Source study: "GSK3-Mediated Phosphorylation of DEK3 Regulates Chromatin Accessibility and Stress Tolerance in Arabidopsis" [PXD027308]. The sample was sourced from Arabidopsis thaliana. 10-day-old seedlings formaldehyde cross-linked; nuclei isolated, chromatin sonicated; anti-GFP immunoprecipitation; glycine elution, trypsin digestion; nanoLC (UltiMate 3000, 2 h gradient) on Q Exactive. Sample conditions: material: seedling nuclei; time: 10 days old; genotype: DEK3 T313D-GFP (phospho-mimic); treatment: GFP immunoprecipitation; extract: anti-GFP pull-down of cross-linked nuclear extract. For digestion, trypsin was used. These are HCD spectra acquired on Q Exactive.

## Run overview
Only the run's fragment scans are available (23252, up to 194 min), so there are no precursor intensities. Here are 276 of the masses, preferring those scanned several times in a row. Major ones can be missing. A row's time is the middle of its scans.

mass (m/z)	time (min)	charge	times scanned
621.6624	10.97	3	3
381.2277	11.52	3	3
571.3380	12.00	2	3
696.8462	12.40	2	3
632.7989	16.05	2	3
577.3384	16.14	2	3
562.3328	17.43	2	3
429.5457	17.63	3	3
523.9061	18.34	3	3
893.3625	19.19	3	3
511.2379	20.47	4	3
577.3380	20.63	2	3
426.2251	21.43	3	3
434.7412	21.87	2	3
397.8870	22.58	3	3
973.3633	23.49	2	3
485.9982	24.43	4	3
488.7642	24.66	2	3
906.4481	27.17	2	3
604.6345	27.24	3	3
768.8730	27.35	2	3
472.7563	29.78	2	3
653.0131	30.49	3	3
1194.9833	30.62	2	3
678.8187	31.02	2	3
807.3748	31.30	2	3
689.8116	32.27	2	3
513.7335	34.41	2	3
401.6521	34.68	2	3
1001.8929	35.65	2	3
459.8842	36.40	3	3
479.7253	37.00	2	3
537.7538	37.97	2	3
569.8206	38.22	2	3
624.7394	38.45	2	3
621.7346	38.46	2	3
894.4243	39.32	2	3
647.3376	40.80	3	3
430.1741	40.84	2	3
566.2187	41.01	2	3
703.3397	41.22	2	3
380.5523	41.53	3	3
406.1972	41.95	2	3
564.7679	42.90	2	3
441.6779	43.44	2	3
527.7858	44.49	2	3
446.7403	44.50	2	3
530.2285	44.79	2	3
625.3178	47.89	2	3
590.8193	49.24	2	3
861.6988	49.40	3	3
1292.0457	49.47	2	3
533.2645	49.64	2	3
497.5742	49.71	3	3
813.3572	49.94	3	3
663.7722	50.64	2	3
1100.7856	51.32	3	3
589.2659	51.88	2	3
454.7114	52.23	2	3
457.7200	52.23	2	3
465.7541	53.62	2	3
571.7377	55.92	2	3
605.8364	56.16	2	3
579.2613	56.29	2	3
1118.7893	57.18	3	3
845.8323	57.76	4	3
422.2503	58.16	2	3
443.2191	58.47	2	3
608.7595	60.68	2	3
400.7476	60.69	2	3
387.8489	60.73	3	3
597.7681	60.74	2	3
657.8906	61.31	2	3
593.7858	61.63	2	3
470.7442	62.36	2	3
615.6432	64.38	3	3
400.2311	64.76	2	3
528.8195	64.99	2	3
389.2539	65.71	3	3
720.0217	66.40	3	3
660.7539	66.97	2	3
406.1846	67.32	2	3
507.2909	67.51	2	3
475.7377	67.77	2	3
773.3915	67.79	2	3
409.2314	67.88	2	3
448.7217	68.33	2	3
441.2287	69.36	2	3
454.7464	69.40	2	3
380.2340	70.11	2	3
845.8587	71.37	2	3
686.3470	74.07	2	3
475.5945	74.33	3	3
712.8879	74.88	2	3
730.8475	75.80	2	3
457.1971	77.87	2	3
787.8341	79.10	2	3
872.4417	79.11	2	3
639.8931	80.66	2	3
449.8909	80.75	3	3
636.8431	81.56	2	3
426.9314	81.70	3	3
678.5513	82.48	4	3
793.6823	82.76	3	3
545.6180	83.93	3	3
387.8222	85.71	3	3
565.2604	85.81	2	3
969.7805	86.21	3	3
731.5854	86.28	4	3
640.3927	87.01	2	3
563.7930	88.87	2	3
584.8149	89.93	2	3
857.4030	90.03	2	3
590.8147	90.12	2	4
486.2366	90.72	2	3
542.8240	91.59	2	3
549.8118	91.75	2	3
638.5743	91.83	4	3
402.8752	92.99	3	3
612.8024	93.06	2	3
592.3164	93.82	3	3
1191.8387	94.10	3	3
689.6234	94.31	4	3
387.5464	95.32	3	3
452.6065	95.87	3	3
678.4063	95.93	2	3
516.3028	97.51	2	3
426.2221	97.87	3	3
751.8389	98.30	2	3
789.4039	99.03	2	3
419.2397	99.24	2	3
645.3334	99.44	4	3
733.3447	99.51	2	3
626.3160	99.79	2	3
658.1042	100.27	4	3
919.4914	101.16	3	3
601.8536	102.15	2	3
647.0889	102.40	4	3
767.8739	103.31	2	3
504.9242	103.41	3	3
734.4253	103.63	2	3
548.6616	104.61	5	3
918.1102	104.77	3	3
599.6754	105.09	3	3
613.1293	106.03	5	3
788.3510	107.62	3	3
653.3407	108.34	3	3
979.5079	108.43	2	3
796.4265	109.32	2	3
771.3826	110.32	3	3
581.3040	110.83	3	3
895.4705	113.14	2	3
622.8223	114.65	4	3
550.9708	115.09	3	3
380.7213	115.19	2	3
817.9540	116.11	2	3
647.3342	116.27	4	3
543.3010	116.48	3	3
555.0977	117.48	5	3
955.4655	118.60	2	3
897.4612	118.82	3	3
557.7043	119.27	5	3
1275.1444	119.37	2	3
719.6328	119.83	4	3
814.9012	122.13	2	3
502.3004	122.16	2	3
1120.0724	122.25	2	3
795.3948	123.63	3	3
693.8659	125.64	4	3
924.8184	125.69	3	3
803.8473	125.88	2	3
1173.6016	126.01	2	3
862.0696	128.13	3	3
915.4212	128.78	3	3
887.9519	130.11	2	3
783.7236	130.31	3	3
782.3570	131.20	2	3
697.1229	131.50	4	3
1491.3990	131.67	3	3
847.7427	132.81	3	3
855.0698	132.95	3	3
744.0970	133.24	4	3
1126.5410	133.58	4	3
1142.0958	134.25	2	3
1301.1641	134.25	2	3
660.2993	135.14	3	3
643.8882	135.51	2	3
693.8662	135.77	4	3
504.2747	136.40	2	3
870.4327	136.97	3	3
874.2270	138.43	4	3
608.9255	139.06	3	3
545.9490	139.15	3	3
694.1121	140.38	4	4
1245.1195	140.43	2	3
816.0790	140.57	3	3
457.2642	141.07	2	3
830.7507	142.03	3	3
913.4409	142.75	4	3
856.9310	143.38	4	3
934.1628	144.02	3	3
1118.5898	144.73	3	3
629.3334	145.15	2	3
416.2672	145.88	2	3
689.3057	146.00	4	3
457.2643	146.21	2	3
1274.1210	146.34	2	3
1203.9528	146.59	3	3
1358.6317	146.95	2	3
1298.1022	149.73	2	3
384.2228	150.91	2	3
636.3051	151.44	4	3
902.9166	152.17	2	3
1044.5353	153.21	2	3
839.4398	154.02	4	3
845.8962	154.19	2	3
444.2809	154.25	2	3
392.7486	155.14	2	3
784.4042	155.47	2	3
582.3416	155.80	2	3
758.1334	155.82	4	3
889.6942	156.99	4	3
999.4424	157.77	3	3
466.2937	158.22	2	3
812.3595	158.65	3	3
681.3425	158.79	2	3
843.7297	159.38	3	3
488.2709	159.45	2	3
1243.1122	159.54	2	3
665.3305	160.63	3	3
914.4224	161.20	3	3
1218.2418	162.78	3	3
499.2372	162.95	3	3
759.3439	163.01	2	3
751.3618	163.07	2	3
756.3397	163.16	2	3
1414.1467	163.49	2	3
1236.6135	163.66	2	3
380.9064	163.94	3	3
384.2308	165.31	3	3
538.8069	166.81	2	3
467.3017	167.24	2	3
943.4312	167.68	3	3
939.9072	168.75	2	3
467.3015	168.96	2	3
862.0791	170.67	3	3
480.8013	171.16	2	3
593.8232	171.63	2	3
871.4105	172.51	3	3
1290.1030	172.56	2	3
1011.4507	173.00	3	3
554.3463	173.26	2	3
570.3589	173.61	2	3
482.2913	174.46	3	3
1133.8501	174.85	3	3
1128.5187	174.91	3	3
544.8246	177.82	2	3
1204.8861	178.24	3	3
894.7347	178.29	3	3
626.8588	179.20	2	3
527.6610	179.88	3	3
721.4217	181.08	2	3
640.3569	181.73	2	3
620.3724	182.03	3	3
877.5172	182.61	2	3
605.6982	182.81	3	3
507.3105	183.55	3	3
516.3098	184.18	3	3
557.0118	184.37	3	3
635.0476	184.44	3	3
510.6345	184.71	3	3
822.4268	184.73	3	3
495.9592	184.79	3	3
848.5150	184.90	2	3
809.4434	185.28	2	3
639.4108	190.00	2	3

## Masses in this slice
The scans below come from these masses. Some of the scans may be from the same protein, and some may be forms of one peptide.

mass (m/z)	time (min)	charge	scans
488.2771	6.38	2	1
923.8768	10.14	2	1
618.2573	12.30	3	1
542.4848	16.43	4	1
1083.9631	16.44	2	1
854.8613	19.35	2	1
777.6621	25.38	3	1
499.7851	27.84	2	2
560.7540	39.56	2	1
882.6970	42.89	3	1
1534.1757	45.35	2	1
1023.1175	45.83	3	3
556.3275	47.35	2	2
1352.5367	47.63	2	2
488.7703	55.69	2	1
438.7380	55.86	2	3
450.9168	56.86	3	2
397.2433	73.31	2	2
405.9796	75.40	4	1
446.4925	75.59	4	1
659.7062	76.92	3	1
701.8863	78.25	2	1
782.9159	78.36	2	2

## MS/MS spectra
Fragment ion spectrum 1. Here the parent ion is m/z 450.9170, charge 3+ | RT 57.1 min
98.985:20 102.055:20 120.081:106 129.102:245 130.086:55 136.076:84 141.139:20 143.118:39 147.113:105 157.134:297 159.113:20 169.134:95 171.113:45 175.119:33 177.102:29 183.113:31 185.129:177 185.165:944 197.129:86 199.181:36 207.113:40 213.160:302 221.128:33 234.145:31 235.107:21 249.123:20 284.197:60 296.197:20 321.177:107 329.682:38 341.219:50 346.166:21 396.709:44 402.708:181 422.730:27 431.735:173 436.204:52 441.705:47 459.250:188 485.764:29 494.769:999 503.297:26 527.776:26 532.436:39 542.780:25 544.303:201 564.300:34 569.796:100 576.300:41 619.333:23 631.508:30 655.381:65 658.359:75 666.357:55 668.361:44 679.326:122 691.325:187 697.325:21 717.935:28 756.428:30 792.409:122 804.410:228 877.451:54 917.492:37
Proposed peptide: unknown

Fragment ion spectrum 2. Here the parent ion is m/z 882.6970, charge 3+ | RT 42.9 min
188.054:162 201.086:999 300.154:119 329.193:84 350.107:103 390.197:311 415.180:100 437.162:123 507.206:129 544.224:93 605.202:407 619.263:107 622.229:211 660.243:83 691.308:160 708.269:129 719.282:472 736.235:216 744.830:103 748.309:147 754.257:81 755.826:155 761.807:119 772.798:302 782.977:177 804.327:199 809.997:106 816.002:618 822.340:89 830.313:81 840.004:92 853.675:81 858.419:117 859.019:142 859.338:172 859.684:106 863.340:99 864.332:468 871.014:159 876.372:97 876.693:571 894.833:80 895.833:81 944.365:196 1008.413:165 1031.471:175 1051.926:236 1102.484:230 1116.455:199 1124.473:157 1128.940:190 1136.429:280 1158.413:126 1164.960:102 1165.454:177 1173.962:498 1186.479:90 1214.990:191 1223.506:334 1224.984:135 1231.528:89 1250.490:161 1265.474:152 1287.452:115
Proposed peptide: AEVDESKVEDEKEGSEDENDNEK and a sodium ion in place of a proton (+21.982 Da), position not fixed by the fragments (0.90)
Matched peaks: y3 = 390.197; y5 = 619.263; y6 = 748.309; y7 = 863.340; y10 = 1136.429; y11 = 1287.452; y13++ = 772.798; y14++ = 830.313; y15++ = 894.833; y16++ = 944.365; y17++ = 1008.413; y18++ = 1051.926; y19++ = 1116.455; y20++ = 1173.962; y20+++ = 782.977; y21++ = 1223.506; y21+++ = 816.002; y22+++ = 859.019; b2 = 201.086; b3 = 300.154; b4 = 415.180; b5 = 544.224; b8 = 858.419; b10 = 1102.484; b11 = 1231.528; b13++ = 755.826; b20++ = 1128.940; b22++ = 1250.490; y20-H2O++ = 1164.960; y20-NH3++ = 1165.454; y21-NH3++ = 1214.990; parent-H2O+++ = 876.693

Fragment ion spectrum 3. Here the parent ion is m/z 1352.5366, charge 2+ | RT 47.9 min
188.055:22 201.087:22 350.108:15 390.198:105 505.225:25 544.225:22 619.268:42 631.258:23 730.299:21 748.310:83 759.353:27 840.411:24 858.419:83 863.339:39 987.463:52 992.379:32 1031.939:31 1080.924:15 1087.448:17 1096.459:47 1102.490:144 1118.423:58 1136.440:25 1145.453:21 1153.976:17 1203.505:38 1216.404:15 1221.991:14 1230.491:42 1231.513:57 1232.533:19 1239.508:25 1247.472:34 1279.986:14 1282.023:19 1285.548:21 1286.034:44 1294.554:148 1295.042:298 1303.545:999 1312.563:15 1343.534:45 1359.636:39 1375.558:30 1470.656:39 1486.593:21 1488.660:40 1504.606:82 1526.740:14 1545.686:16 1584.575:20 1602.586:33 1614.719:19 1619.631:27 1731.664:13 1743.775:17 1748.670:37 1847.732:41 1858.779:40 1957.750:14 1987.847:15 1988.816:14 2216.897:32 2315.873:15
Against scan 2, the neutral mass is about 57.99 Da heavier. Recurring here: scan 2's b2, b5, b8, b10, y3, y5, y6 and y7. Shifted by that mass, divided by the ion's charge: scan 2's y18++ to 1080.924, y19++ to 1145.453.
Proposed peptide: AEVDESKVEDEKEGS(ph)EDENDNEK (0.99)
Matched peaks: y3 = 390.198; y4 = 505.225; y5 = 619.268; y6 = 748.310; y7 = 863.339; y8 = 992.379; y10 = 1216.404; y13 = 1602.586; y18++ = 1080.924; y19++ = 1145.453; b2 = 201.087; b5 = 544.225; b6 = 631.258; b7 = 759.353; b8 = 858.419; b9 = 987.463; b10 = 1102.490; b12 = 1359.636; b13 = 1488.660; b14 = 1545.686; y6-H2O = 730.299; y10-H3PO4 = 1118.423; y11-H3PO4 = 1247.472; y12-H3PO4 = 1375.558; y13-H3PO4 = 1504.606; y13-H2O = 1584.575; y14-H3PO4 = 1619.631; y15-H3PO4 = 1748.670; y16-H3PO4 = 1847.732; y18-H3PO4++ = 1031.939; y19-H3PO4++ = 1096.459; y19-H2O++ = 1136.440; y20-H3PO4++ = 1153.976; y21-H3PO4++ = 1203.505; b8-H2O = 840.411; b13-H2O = 1470.656; b15-H3PO4 = 1614.719; b17-H3PO4 = 1858.779; b20-H3PO4 = 2216.897; b22-H3PO4++ = 1230.491; parent-H3PO4++ = 1303.545; parent-H2O++ = 1343.534

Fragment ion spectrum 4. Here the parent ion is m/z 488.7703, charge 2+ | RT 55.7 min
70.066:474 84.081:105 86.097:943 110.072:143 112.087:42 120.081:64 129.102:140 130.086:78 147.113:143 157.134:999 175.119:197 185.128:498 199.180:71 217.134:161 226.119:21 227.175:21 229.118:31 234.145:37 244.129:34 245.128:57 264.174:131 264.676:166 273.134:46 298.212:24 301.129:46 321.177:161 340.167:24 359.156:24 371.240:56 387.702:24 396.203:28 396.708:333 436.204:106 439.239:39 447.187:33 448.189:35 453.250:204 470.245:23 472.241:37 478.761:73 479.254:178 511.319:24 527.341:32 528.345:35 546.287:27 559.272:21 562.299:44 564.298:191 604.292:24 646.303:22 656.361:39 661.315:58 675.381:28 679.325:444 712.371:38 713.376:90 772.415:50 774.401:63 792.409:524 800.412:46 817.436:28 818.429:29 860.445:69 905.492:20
Proposed peptide: ALIDKDSSK (0.99)
Matched peaks: y1 = 147.113; y2 = 234.145; y3 = 321.177; y4 = 436.204; y5 = 564.298; y6 = 679.325; y6++ = 340.167; y7 = 792.409; y7++ = 396.708; y8 = 905.492; y8++ = 453.250; b2 = 185.128; b3 = 298.212; b6 = 656.361; y1-H2O = 129.102; y1-NH3 = 130.086; y5-H2O = 546.287; y6-H2O = 661.315; y7-H2O = 774.401; y7-H2O++ = 387.702; a2 = 157.134; int. LI-CO = 199.180; int. LI = 227.175; int. ID = 229.118; int. DK = 244.129; int. DKD = 359.156; int. IDKD = 472.241; immonium K-NH3 = 84.081; immonium L/I = 86.097

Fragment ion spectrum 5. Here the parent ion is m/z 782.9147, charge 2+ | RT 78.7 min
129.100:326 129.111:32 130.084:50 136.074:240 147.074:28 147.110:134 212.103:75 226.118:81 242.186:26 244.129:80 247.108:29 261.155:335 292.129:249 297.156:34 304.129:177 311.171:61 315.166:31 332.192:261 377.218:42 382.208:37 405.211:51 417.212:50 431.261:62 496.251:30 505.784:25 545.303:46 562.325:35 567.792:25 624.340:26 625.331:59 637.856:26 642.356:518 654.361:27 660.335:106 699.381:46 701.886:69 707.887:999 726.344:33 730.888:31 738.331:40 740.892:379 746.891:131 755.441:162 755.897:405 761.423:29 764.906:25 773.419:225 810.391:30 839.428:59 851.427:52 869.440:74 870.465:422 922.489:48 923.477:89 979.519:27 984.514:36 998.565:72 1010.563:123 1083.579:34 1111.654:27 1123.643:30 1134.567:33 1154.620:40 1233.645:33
Proposed peptide: GAYLK(hex)DIPNVANK (0.90)
Matched peaks: y1 = 147.110; y2 = 261.155; y3 = 332.192; y4 = 431.261; y5 = 545.303; y6 = 642.356; y7 = 755.441; y8 = 870.465; b3 = 292.129; b4 = 405.211; b6 = 810.391; b7 = 923.477; b9 = 1134.567; b9++ = 567.792; b10 = 1233.645; y1-NH3 = 130.084; y2-NH3 = 244.129; y3-NH3 = 315.166; y6-NH3 = 625.331; a4 = 377.218; int. PN = 212.103; int. PNV = 311.171; int. PNVA = 382.208; int. PNVAN = 496.251; immonium Y = 136.074

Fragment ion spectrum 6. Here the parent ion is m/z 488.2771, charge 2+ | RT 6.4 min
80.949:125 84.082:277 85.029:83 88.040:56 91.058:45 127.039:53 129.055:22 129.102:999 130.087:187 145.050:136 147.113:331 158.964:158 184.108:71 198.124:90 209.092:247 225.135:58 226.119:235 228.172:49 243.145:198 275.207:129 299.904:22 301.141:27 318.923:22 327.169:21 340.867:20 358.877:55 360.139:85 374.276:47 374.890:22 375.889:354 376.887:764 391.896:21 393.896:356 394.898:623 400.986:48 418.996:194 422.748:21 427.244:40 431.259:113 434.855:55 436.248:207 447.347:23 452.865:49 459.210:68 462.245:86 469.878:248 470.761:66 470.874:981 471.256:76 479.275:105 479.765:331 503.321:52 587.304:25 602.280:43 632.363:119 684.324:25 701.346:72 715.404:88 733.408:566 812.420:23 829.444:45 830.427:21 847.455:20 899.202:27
Proposed peptide: NKTEEVKK (0.99)
Matched peaks: y1 = 147.113; y2 = 275.207; y3 = 374.276; y4 = 503.321; y5 = 632.363; y6 = 733.408; y7++ = 431.259; b2 = 243.145; b5 = 602.280; b6 = 701.346; b7 = 829.444; y1-H2O = 129.102; y1-NH3 = 130.087; y6-H2O = 715.404; y7-NH3++ = 422.748; b2-H2O = 225.135; b2-NH3 = 226.119; b3-NH3 = 327.169; b6-NH3 = 684.324; b7-NH3 = 812.420; parent-H2O++ = 479.275; parent-NH3++ = 479.765; int. TEE = 360.139; int. TEEV = 459.210; immonium K-NH3 = 84.082

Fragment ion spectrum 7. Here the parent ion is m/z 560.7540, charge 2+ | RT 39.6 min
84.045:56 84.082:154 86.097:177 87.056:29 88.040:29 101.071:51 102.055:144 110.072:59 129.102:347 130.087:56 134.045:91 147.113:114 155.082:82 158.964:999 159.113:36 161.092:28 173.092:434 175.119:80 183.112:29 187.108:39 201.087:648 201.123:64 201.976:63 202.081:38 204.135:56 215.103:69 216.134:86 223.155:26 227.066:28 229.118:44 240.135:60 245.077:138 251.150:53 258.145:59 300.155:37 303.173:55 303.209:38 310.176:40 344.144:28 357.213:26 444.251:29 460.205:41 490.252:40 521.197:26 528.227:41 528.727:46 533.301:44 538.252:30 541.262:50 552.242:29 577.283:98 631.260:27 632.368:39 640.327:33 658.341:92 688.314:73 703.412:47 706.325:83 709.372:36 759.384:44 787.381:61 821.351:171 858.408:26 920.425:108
Proposed peptide: AEVDESKVED (0.99)
Matched peaks: y1 = 134.045; y4 = 490.252; y5 = 577.283; y6 = 706.325; y7 = 821.351; y8 = 920.425; b2 = 201.087; b3 = 300.155; b6 = 631.260; y2-H2O = 245.077; y3-H2O = 344.144; y6-H2O = 688.314; a2 = 173.092; parent-NH3++ = 552.242; int. KVE = 357.213; int. DESK = 460.205; immonium E-H2O = 84.045; immonium K-NH3 = 84.082; immonium D = 88.040; immonium E = 102.055

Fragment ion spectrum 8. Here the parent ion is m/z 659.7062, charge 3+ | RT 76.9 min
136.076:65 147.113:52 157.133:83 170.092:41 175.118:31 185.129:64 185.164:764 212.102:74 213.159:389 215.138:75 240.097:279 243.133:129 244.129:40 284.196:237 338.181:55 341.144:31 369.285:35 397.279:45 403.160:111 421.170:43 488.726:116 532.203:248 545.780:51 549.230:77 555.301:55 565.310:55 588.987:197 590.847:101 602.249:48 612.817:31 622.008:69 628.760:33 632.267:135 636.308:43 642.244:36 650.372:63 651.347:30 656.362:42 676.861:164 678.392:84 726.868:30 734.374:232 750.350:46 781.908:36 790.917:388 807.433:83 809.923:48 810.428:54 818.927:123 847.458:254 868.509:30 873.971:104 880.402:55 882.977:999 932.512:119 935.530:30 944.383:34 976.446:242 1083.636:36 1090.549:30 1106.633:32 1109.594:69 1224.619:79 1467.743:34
Proposed peptide: LVALIDKDSSKEFRVEK (0.99)
Matched peaks: y1 = 147.113; y5 = 678.392; y6 = 807.433; y7 = 935.530; y9 = 1109.594; y9++ = 555.301; y10 = 1224.619; y10++ = 612.817; y11++ = 676.861; y12 = 1467.743; y12++ = 734.374; y13++ = 790.917; y14++ = 847.458; y14+++ = 565.310; y15++ = 882.977; y15+++ = 588.987; y16++ = 932.512; y16+++ = 622.008; b2 = 213.159; b3 = 284.196; b4 = 397.279; b8 = 868.509; y13-H2O++ = 781.908; y15-H2O++ = 873.971; a2 = 185.164; a4 = 369.285; int. AL-CO = 157.133; int. AL = 185.129; int. DK = 244.129

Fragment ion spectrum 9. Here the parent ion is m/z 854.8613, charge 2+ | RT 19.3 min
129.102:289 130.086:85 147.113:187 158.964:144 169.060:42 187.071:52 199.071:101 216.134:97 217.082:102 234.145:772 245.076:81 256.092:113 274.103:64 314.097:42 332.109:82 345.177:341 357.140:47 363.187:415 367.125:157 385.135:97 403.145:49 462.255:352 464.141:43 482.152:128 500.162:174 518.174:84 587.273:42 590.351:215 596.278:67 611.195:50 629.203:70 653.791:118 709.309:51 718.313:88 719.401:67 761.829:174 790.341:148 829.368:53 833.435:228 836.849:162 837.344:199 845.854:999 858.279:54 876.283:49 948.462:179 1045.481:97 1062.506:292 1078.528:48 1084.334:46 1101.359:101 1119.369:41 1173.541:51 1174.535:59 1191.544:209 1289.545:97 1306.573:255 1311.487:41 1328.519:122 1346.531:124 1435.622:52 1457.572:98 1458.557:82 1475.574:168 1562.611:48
Proposed peptide: EGSEDENDNEKVESK (0.99)
Matched peaks: y1 = 147.113; y2 = 234.145; y3 = 363.187; y4 = 462.255; y5 = 590.351; y7 = 833.435; y8 = 948.462; y9 = 1062.506; y10 = 1191.544; y10++ = 596.278; y11 = 1306.573; y11++ = 653.791; y12 = 1435.622; y12++ = 718.313; y13++ = 761.829; y14++ = 790.341; b2 = 187.071; b3 = 274.103; b4 = 403.145; b5 = 518.174; b8 = 876.283; b10 = 1119.369; b12 = 1346.531; b13 = 1475.574; b14 = 1562.611; y1-H2O = 129.102; y1-NH3 = 130.086; y2-H2O = 216.134; y3-H2O = 345.177; y9-NH3 = 1045.481; y10-H2O = 1173.541; y10-H2O++ = 587.273; y11-NH3 = 1289.545; y12-H2O++ = 709.309; b2-H2O = 169.060; b3-H2O = 256.092; b4-H2O = 385.135; b5-H2O = 500.162; b6-H2O = 629.203; b8-H2O = 858.279; b10-H2O = 1101.359; b12-H2O = 1328.519; b13-H2O = 1457.572; b13-NH3 = 1458.557; parent-H2O++ = 845.854; int. SE-H2O = 199.071; int. SE = 217.082; int. ED = 245.076; int. SED-H2O = 314.097; int. SED = 332.109; y10-H2O isotope = 1174.535

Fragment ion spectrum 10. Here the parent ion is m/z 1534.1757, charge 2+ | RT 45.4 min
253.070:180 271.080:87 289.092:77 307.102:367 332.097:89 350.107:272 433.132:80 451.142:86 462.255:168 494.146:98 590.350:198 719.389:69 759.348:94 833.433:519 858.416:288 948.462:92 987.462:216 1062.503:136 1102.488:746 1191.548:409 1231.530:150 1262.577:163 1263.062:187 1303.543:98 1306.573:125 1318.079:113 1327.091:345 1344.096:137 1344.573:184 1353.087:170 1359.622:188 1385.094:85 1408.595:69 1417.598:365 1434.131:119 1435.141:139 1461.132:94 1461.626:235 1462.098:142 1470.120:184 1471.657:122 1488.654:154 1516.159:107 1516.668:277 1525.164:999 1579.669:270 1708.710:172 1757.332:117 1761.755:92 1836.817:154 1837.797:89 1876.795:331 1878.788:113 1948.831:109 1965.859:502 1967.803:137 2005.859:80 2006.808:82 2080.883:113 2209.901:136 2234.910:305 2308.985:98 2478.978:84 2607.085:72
Compared with scan 9, this peptide measures about 1358.63 Da heavier. Recurring here: scan 9's y4, y5, y7, y8, y9, y10 and y11. Shifted by that mass: that scan's b4 to 1761.755 (b16 here), b5 to 1876.795 (b17 here), b8 to 2234.910 (b20 here).
Proposed peptide: AEVDESKVEDEKEGSEDENDNEKVESK (0.99)
Matched peaks: y4 = 462.255; y5 = 590.350; y6 = 719.389; y7 = 833.433; y8 = 948.462; y9 = 1062.503; y10 = 1191.548; y11 = 1306.573; y14 = 1579.669; y15 = 1708.710; y16 = 1836.817; y17 = 1965.859; y18 = 2080.883; y19 = 2209.901; y20 = 2308.985; y22++ = 1262.577; y23++ = 1327.091; y25++ = 1434.131; b7 = 759.348; b8 = 858.416; b9 = 987.462; b10 = 1102.488; b11 = 1231.530; b12 = 1359.622; b13 = 1488.654; b16 = 1761.755; b17 = 1876.795; b18 = 2005.859; b20 = 2234.910; b23++ = 1303.543; b24++ = 1353.087; b25++ = 1417.598; b26++ = 1461.132; y17-NH3 = 1948.831; y23-H2O++ = 1318.079; b13-NH3 = 1471.657; b24-NH3++ = 1344.573; b25-H2O++ = 1408.595; parent-H2O++ = 1525.164; b26++ isotope = 1461.626

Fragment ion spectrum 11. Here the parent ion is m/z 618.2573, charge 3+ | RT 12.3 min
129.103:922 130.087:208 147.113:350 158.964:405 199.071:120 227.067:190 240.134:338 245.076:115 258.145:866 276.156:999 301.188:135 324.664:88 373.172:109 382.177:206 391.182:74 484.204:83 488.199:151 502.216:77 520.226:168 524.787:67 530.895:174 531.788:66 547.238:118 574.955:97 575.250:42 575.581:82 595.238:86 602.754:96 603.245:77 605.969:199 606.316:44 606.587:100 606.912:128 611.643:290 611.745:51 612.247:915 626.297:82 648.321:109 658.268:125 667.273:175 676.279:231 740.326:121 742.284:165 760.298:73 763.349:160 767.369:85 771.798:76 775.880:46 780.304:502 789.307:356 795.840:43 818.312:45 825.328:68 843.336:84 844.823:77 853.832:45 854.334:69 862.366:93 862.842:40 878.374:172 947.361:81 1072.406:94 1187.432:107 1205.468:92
Proposed peptide: EDEKEETNDDKEDEK (0.99)
Matched peaks: y1 = 147.113; y2 = 276.156; y3 = 391.182; y4 = 520.226; y5 = 648.321; y5++ = 324.664; y6 = 763.349; y6++ = 382.177; y7 = 878.374; y9++ = 547.238; y11++ = 676.279; y12++ = 740.326; y14++ = 862.366; b2 = 245.076; b4 = 502.216; b6 = 760.298; b8++ = 488.199; b11++ = 667.273; b13++ = 789.307; b14++ = 853.832; y1-H2O = 129.103; y1-NH3 = 130.087; y2-H2O = 258.145; y3-H2O = 373.172; y10-H2O++ = 602.754; y10-NH3++ = 603.245; y13-H2O++ = 795.840; b2-H2O = 227.067; b4-H2O = 484.204; b6-H2O = 742.284; b7-H2O = 843.336; b9-H2O = 1072.406; b10-H2O = 1187.432; b11-H2O++ = 658.268; b13-H2O++ = 780.304; b14-H2O++ = 844.823; parent-H2O+++ = 612.247; b14++ isotope = 854.334

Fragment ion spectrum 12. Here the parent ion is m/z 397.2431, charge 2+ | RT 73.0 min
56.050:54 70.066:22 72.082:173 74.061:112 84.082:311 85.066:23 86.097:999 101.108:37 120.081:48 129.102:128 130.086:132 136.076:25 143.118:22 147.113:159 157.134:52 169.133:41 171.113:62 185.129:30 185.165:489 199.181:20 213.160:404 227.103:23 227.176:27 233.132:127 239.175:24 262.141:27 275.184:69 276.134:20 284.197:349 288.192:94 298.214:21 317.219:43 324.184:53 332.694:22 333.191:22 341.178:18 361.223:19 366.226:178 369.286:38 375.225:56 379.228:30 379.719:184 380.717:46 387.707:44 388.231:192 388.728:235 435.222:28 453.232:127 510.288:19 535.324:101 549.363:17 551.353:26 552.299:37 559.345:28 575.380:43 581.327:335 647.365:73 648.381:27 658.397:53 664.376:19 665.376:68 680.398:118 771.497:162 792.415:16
Proposed peptide: no confident match

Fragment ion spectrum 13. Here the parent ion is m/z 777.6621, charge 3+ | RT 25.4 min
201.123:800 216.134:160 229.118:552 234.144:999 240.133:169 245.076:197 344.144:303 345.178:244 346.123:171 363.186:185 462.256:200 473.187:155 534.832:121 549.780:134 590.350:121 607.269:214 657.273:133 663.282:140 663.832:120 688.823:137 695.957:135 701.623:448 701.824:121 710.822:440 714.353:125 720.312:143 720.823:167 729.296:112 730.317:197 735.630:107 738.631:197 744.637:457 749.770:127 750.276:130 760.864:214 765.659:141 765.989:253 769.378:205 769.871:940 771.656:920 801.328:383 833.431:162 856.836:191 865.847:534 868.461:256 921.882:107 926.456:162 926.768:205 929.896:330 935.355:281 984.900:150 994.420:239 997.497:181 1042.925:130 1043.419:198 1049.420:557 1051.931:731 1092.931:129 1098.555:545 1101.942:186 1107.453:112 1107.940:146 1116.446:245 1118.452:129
Compared with scan 9, the neutral mass is about 622.26 Da heavier. Shared peaks include that scan's y2, y3, y4, y5 and y7.
Proposed peptide: VEDEKEGSEDENDNEKVESK with a sodium ion in place of a proton (+21.982 Da); the site is not settled (0.90)
Matched peaks: y2 = 234.144; y3 = 363.186; y4 = 462.256; y5 = 590.350; y7 = 833.431; y10++ = 607.269; y12++ = 729.296; y14++ = 801.328; y15++ = 865.847; y16++ = 929.896; y17++ = 994.420; y17+++ = 663.282; y18++ = 1051.931; y18+++ = 701.623; y19++ = 1116.446; y19+++ = 744.637; b2 = 229.118; b3 = 344.144; b4 = 473.187; b6 = 730.317; b10 = 1118.452; b13++ = 749.770; b16++ = 935.355; b17++ = 984.900; b18++ = 1049.420; b19++ = 1092.931; y2-H2O = 216.134; y3-H2O = 345.178; y15-H2O++ = 856.836; y18-H2O++ = 1042.925; y18-NH3++ = 1043.419; y19-H2O++ = 1107.453; y19-NH3++ = 1107.940; a2 = 201.123; parent-H2O+++ = 771.656; int. ED = 245.076; b13++ isotope = 750.276

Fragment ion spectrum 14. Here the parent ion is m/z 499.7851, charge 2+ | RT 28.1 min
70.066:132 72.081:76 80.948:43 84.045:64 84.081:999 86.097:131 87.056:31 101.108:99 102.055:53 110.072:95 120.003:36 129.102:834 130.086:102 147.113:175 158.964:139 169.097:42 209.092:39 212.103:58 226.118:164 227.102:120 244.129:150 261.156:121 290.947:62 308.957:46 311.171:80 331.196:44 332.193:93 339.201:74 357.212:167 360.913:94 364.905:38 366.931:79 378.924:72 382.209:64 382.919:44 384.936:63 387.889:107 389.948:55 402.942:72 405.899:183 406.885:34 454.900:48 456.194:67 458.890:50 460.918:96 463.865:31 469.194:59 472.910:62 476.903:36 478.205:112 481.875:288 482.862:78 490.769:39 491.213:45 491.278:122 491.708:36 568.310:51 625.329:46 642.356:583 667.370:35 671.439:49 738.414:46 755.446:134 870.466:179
Relative to scan 5, this peptide measures about 566.26 Da lighter. The peaks in common include scan 5's y1, y2, y3, y6, y7 and y8. Shifted by that mass: scan 5's b6 to 244.129 (b2 here), b7 to 357.212 (b3 here), b9 to 568.310 (b5 here), b10 to 667.370 (b6 here).
Proposed peptide: KDIPNVANK (0.99)
Matched peaks: y1 = 147.113; y2 = 261.156; y3 = 332.193; y6 = 642.356; y7 = 755.446; y8 = 870.466; b2 = 244.129; b3 = 357.212; b5 = 568.310; b6 = 667.370; b7 = 738.414; y1-H2O = 129.102; y1-NH3 = 130.086; y6-NH3 = 625.329; b2-H2O = 226.118; b2-NH3 = 227.102; b3-H2O = 339.201; a1 = 101.108; int. PNV = 311.171; int. PNVA = 382.209; immonium P = 70.066; immonium V = 72.081; immonium K-NH3 = 84.081; immonium L/I = 86.097; immonium N = 87.056

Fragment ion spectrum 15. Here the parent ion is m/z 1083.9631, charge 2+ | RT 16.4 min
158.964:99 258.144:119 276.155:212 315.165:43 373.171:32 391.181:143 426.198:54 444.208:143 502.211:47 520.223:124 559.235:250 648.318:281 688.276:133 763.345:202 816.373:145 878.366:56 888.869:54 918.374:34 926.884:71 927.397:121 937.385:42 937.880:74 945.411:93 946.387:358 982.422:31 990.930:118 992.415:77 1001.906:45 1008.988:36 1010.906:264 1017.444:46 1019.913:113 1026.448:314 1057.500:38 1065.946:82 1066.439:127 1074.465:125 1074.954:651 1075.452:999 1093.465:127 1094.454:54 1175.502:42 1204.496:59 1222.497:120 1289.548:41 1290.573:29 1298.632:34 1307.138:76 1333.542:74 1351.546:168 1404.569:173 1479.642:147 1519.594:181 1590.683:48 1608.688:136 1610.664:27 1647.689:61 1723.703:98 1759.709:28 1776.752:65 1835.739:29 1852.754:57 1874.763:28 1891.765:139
Relative to scan 11, the neutral mass is about 314.16 Da heavier. The peaks in common include scan 11's y2, y3, y4, y5, y6 and y7. Shifted by that mass, divided by the ion's charge: that scan's b2 to 559.235 (b5 here), b4 to 816.373 (b7 here), b6 to 1074.465 (b9 here), b13++ to 946.387 (b16++ here), b14++ to 1010.906 (b17++ here).
Proposed peptide: DAKEDEKEETNDDKEDEK (0.99)
Matched peaks: y2 = 276.155; y3 = 391.181; y4 = 520.223; y5 = 648.318; y6 = 763.345; y7 = 878.366; y8 = 992.415; y9 = 1093.465; y10 = 1222.497; y11 = 1351.546; y12 = 1479.642; y13 = 1608.688; y14 = 1723.703; y15 = 1852.754; y15++ = 926.884; y16++ = 990.930; y17++ = 1026.448; b3 = 315.165; b4 = 444.208; b5 = 559.235; b6 = 688.276; b7 = 816.373; b8 = 945.411; b9 = 1074.465; b10 = 1175.502; b11 = 1289.548; b12 = 1404.569; b13 = 1519.594; b14 = 1647.689; b15 = 1776.752; b15++ = 888.869; b16 = 1891.765; b16++ = 946.387; b17++ = 1010.906; y2-H2O = 258.144; y3-H2O = 373.171; y4-H2O = 502.211; y10-H2O = 1204.496; y11-H2O = 1333.542; y13-H2O = 1590.683; y15-NH3 = 1835.739; y15-NH3++ = 918.374; y16-NH3++ = 982.422; y17-H2O++ = 1017.444; b4-H2O = 426.198; b8-H2O = 927.397; b15-NH3 = 1759.709; b16-H2O++ = 937.385; b16-NH3++ = 937.880; b17-H2O++ = 1001.906; parent-H2O++ = 1074.954; parent-NH3++ = 1075.452

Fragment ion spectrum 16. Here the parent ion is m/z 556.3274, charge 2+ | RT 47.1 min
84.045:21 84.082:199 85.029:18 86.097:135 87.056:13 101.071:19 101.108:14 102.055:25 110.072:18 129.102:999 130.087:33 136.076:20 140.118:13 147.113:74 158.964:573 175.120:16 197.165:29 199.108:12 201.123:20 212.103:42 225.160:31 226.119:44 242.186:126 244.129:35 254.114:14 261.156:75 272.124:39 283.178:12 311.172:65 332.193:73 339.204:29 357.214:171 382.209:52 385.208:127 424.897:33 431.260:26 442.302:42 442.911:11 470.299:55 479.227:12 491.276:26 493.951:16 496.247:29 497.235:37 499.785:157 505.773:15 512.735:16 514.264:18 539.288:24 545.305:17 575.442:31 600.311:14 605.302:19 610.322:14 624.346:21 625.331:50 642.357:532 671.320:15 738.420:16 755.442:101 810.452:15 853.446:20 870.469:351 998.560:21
Relative to scan 14, this peptide measures about 113.08 Da heavier. Shared peaks include that scan's y1, y2, y3, y6, y7 and y8. Moved by the same mass: scan 14's b2 to 357.214 (b3 here), b3 to 470.299 (b4 here).
Proposed peptide: LKDIPNVANK (0.99)
Matched peaks: y1 = 147.113; y2 = 261.156; y3 = 332.193; y4 = 431.260; y5 = 545.305; y6 = 642.357; y7 = 755.442; y8 = 870.469; y9 = 998.560; y9++ = 499.785; b2 = 242.186; b3 = 357.214; b4 = 470.299; y1-H2O = 129.102; y1-NH3 = 130.087; y2-NH3 = 244.129; y6-NH3 = 625.331; y7-NH3 = 738.420; y8-NH3 = 853.446; y9-NH3++ = 491.276; b2-NH3 = 225.160; b3-H2O = 339.204; a4 = 442.302; int. PN = 212.103; int. PNV = 311.172; int. PNVA = 382.209; immonium K-NH3 = 84.082; immonium L/I = 86.097; immonium N = 87.056; immonium K = 101.108

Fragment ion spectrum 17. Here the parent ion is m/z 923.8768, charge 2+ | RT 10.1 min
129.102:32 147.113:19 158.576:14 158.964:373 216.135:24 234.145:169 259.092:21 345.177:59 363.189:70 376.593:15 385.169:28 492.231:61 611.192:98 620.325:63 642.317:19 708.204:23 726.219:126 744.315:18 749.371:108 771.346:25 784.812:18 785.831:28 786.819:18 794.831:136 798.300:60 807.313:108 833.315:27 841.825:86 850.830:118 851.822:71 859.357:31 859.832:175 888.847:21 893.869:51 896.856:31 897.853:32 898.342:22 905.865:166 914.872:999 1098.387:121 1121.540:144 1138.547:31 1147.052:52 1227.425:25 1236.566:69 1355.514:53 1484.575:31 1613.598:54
Proposed peptide: EETNDDKEDEKEESK plus a sodium ion in place of a proton (+21.982 Da), site not determined (0.90)
Matched peaks: y1 = 147.113; y2 = 234.145; y3 = 363.189; y4 = 492.231; y5 = 620.325; y6 = 749.371; y9 = 1121.540; y10 = 1236.566; y12++ = 744.315; y13++ = 794.831; y14++ = 859.357; b2 = 259.092; b5 = 611.192; b6 = 726.219; b9 = 1098.387; b10 = 1227.425; b11 = 1355.514; b12 = 1484.575; b13 = 1613.598; b13++ = 807.313; b14++ = 850.830; y1-H2O = 129.102; y2-H2O = 216.135; y3-H2O = 345.177; y13-H2O++ = 785.831; b6-H2O = 708.204; b13-H2O++ = 798.300; b14-H2O++ = 841.825; parent-H2O++ = 914.872

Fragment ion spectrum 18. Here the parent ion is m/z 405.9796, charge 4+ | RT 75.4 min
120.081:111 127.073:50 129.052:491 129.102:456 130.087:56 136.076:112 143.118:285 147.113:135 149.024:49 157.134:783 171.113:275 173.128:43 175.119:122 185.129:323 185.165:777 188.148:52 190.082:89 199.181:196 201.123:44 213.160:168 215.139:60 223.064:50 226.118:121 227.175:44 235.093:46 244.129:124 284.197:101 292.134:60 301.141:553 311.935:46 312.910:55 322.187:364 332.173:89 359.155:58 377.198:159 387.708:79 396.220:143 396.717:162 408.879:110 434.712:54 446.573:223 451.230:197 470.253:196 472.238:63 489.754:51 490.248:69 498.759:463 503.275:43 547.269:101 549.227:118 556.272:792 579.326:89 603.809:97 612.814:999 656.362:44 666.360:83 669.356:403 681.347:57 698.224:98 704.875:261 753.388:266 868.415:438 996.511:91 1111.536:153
Compared with scan 8, the neutral mass is about 356.21 Da lighter. The peaks in common include scan 8's b2 and b3. Moved by the same mass, divided by the ion's charge: that scan's y5 to 322.187 (y2 here), y6 to 451.230 (y3 here), y7 to 579.326 (y4 here), y9 to 753.388 (y6 here), y9++ to 377.198 (y6++ here).
Proposed peptide: LVALIDKDSSKEFR (0.99)
Matched peaks: y1 = 175.119; y2 = 322.187; y3 = 451.230; y3++ = 226.118; y4 = 579.326; y5 = 666.360; y6 = 753.388; y6++ = 377.198; y7 = 868.415; y7++ = 434.712; y8 = 996.511; y8++ = 498.759; y9 = 1111.536; y9++ = 556.272; y10++ = 612.814; y10+++ = 408.879; y11++ = 669.356; y11+++ = 446.573; y12++ = 704.875; y12+++ = 470.253; y13+++ = 503.275; b2 = 213.160; b3 = 284.197; y8-H2O++ = 489.754; y8-NH3++ = 490.248; y9-H2O++ = 547.269; y10-H2O++ = 603.809; a2 = 185.165; int. VA-CO = 143.118; int. AL-CO = 157.134; int. VA = 171.113; int. AL = 185.129; int. LI-CO = 199.181; int. LI = 227.175; int. DK = 244.129; int. DKD = 359.155; int. IDKD = 472.238; immonium F = 120.081

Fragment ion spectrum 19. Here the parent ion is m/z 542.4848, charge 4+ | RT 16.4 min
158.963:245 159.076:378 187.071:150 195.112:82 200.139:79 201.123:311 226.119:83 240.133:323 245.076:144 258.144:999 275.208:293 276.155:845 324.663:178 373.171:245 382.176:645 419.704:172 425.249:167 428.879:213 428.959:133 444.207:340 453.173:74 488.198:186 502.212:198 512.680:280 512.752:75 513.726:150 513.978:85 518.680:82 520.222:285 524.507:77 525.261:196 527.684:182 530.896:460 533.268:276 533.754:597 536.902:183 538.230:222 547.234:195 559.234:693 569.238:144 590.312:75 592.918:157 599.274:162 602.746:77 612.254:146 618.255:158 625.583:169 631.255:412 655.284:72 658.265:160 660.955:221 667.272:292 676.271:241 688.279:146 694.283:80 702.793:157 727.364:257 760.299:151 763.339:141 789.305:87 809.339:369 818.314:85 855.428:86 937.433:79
The same neutral mass as scan 15, in a different charge state and at about the same time. Recurring here: scan 15's b4, b5, b6, y2, y4 and y6.
Proposed peptide: DAKEDEKEETNDDKEDEK (0.99)
Matched peaks: y2 = 276.155; y4 = 520.222; y5++ = 324.663; y6 = 763.339; y6++ = 382.176; y9++ = 547.234; y11++ = 676.271; y13+++ = 536.902; y15+++ = 618.255; y16+++ = 660.955; y17++++ = 513.726; b2 = 187.071; b4 = 444.207; b5 = 559.234; b6 = 688.279; b12++ = 702.793; b13++ = 760.299; b15+++ = 592.918; b16+++ = 631.255; y2-H2O = 258.144; y3-H2O = 373.171; y4-H2O = 502.212; y8-NH3++ = 488.198; y10-H2O++ = 602.746; y11-H2O++ = 667.272; b12-NH3++ = 694.283; a2 = 159.076; parent-NH3++++ = 538.230; int. AK = 200.139; int. ED = 245.076; y17++++ isotope = 513.978

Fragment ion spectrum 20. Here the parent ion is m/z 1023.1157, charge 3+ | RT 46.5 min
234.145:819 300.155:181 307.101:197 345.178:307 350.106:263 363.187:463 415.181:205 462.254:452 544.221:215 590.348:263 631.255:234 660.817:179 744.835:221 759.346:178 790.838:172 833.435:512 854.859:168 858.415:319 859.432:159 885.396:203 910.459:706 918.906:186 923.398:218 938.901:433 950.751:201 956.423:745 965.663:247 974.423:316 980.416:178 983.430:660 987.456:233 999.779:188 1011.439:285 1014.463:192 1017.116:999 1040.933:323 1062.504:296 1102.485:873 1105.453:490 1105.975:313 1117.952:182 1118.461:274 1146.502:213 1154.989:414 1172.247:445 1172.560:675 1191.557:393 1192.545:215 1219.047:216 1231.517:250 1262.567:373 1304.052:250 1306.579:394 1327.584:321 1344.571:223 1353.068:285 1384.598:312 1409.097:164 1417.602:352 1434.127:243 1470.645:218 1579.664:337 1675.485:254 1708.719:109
Same neutral mass as scan 10, in a different charge state. Shared peaks include scan 10's y7, y9, y10, y11, y14, y15, y22++ and y25++.
Proposed peptide: AEVDESKVEDEKEGSEDENDNEKVESK (0.99)
Matched peaks: y2 = 234.145; y3 = 363.187; y4 = 462.254; y5 = 590.348; y7 = 833.435; y9 = 1062.504; y10 = 1191.557; y11 = 1306.579; y14 = 1579.664; y15 = 1708.719; y15++ = 854.859; y16++ = 918.906; y17++ = 983.430; y18++ = 1040.933; y19++ = 1105.453; y20++ = 1154.989; y21++ = 1219.047; y22++ = 1262.567; y24++ = 1384.598; y24+++ = 923.398; y25++ = 1434.127; y25+++ = 956.423; b3 = 300.155; b4 = 415.181; b5 = 544.221; b6 = 631.255; b7 = 759.346; b8 = 858.415; b9 = 987.456; b10 = 1102.485; b11 = 1231.517; b13++ = 744.835; b17++ = 938.901; b20++ = 1117.952; b24++ = 1353.068; b25++ = 1417.602; y3-H2O = 345.178; y17-H2O++ = 974.423; y20-NH3++ = 1146.502; b13-H2O = 1470.645; b24-NH3++ = 1344.571; b25-NH3++ = 1409.097; parent-H2O+++ = 1017.116; b20++ isotope = 1118.461

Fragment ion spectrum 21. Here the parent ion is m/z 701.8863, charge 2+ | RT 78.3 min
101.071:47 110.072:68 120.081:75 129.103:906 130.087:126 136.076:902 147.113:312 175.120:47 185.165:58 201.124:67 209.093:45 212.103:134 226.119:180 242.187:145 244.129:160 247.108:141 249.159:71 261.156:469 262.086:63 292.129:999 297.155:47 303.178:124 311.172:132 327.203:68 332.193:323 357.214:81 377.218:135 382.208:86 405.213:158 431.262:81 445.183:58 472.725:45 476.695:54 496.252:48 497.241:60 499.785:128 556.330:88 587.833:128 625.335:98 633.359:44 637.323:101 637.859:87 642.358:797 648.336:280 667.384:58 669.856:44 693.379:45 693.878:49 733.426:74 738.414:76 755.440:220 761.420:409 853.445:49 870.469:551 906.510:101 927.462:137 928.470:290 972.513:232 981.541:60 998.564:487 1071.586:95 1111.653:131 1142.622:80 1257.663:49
Compared with scan 5, the neutral mass is about 162.06 Da lighter. Shared peaks include that scan's b4, y1, y2, y3, y4, y6, y7 and y8. Shifted by that mass: that scan's b6 to 648.336, b7 to 761.420, b9 to 972.513, b10 to 1071.586.
Proposed peptide: GAYLKDIPNVANK (0.99)
Matched peaks: y1 = 147.113; y2 = 261.156; y3 = 332.193; y4 = 431.262; y6 = 642.358; y7 = 755.440; y8 = 870.469; y9 = 998.564; y9++ = 499.785; y10 = 1111.653; y10++ = 556.330; y11++ = 637.859; b3 = 292.129; b4 = 405.213; b6 = 648.336; b7 = 761.420; b9 = 972.513; b10 = 1071.586; b11 = 1142.622; y1-H2O = 129.103; y1-NH3 = 130.087; y2-NH3 = 244.129; y6-NH3 = 625.335; y7-NH3 = 738.414; y8-NH3 = 853.445; y9-NH3 = 981.541; a2 = 101.071; a4 = 377.218; a7 = 733.426; parent-NH3++ = 693.379; int. PN = 212.103; int. LK = 242.187; int. PNV = 311.172; int. LKD = 357.214; int. PNVA = 382.208; int. PNVAN = 496.252; immonium Y = 136.076; parent-NH3++ isotope = 693.878

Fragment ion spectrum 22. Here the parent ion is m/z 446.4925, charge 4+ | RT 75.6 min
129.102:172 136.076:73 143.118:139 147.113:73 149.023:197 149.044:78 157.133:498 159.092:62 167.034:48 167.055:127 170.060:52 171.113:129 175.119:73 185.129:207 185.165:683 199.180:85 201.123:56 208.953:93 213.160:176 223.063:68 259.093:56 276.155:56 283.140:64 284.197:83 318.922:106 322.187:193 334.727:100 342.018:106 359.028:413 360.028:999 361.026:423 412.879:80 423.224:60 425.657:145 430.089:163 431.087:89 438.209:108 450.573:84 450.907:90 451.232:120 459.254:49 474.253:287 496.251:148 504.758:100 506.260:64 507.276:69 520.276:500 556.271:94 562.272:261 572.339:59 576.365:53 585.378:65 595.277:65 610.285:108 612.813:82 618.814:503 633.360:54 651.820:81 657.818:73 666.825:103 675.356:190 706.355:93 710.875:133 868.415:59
Proposed peptide: unknown

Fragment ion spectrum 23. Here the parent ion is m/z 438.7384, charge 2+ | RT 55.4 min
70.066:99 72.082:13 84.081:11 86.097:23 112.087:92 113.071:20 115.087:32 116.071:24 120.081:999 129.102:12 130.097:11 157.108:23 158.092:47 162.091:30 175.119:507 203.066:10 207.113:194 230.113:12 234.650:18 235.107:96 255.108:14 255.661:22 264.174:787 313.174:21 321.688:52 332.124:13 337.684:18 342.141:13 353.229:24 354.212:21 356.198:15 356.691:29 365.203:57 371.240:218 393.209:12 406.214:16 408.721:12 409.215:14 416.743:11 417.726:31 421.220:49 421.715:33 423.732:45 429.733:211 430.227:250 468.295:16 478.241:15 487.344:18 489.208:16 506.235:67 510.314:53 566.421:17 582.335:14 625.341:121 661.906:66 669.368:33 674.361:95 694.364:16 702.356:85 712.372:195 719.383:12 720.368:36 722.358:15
Proposed peptide: FSDRPVR (0.99)
Matched peaks: y1 = 175.119; y3 = 371.240; y4++ = 264.174; y5++ = 321.688; y6++ = 365.203; b2 = 235.107; b4 = 506.235; b6 = 702.356; y1-H2O = 157.108; y1-NH3 = 158.092; y3-H2O = 353.229; y3-NH3 = 354.212; y4-NH3 = 510.314; y4-NH3++ = 255.661; y5-NH3 = 625.341; y5-NH3++ = 313.174; y6-NH3 = 712.372; y6-H2O++ = 356.198; y6-NH3++ = 356.691; b3-H2O = 332.124; b4-NH3 = 489.208; a2 = 207.113; a4 = 478.241; a6 = 674.361; parent-H2O++ = 429.733; parent-NH3++ = 430.227; int. SD = 203.066; immonium P = 70.066; immonium V = 72.082; immonium R-NH3 = 112.087; immonium F = 120.081

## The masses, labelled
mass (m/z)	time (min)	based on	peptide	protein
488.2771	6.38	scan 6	NKTEEVKK	DEK3
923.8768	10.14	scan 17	EETNDDKEDEKEESK with a sodium ion in place of a proton (+21.982 Da); the site is not settled	DEK3
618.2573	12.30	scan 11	EDEKEETNDDKEDEK	DEK3
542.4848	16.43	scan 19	DAKEDEKEETNDDKEDEK	DEK3
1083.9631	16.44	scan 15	DAKEDEKEETNDDKEDEK	DEK3
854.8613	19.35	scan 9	EGSEDENDNEKVESK	DEK3
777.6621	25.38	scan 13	VEDEKEGSEDENDNEKVESK + a sodium ion in place of a proton (+21.982 Da) (site open)	DEK3
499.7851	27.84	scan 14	KDIPNVANK	DEK3
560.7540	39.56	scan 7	AEVDESKVED	DEK3
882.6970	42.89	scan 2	AEVDESKVEDEKEGSEDENDNEK and a sodium ion in place of a proton (+21.982 Da), position not fixed by the fragments	DEK3
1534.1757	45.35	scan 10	AEVDESKVEDEKEGSEDENDNEKVESK	DEK3
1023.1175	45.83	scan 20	AEVDESKVEDEKEGSEDENDNEKVESK	DEK3
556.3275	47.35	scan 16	LKDIPNVANK	DEK3
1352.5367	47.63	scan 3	AEVDESKVEDEKEGS(ph)EDENDNEK	DEK3
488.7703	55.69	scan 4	ALIDKDSSK	DEK3
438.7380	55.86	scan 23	FSDRPVR	DEK3 (or a close relative)
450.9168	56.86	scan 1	not assigned	-
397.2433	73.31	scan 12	not assigned	-
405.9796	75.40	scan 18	LVALIDKDSSKEFR	DEK3
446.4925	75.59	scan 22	not assigned	-
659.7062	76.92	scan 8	LVALIDKDSSKEFRVEK	DEK3
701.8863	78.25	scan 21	GAYLKDIPNVANK	DEK3
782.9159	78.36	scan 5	GAYLK(hex)DIPNVANK	DEK3

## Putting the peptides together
- Scans 2, 3, 4, 5, 6, 7, 8, 9, 10, 11, 13, 14, 15, 16, 17, 18, 19, 20, 21 and 23: 16 peptides of DEK domain-containing chromatin-associated protein 3 (DEK3, Q9SUA1). These scans cover residues 233-281, 300-307, 315-321, 329-345 and 348-360 of its 763 residues. 1 of the peptides could also come from a close relative.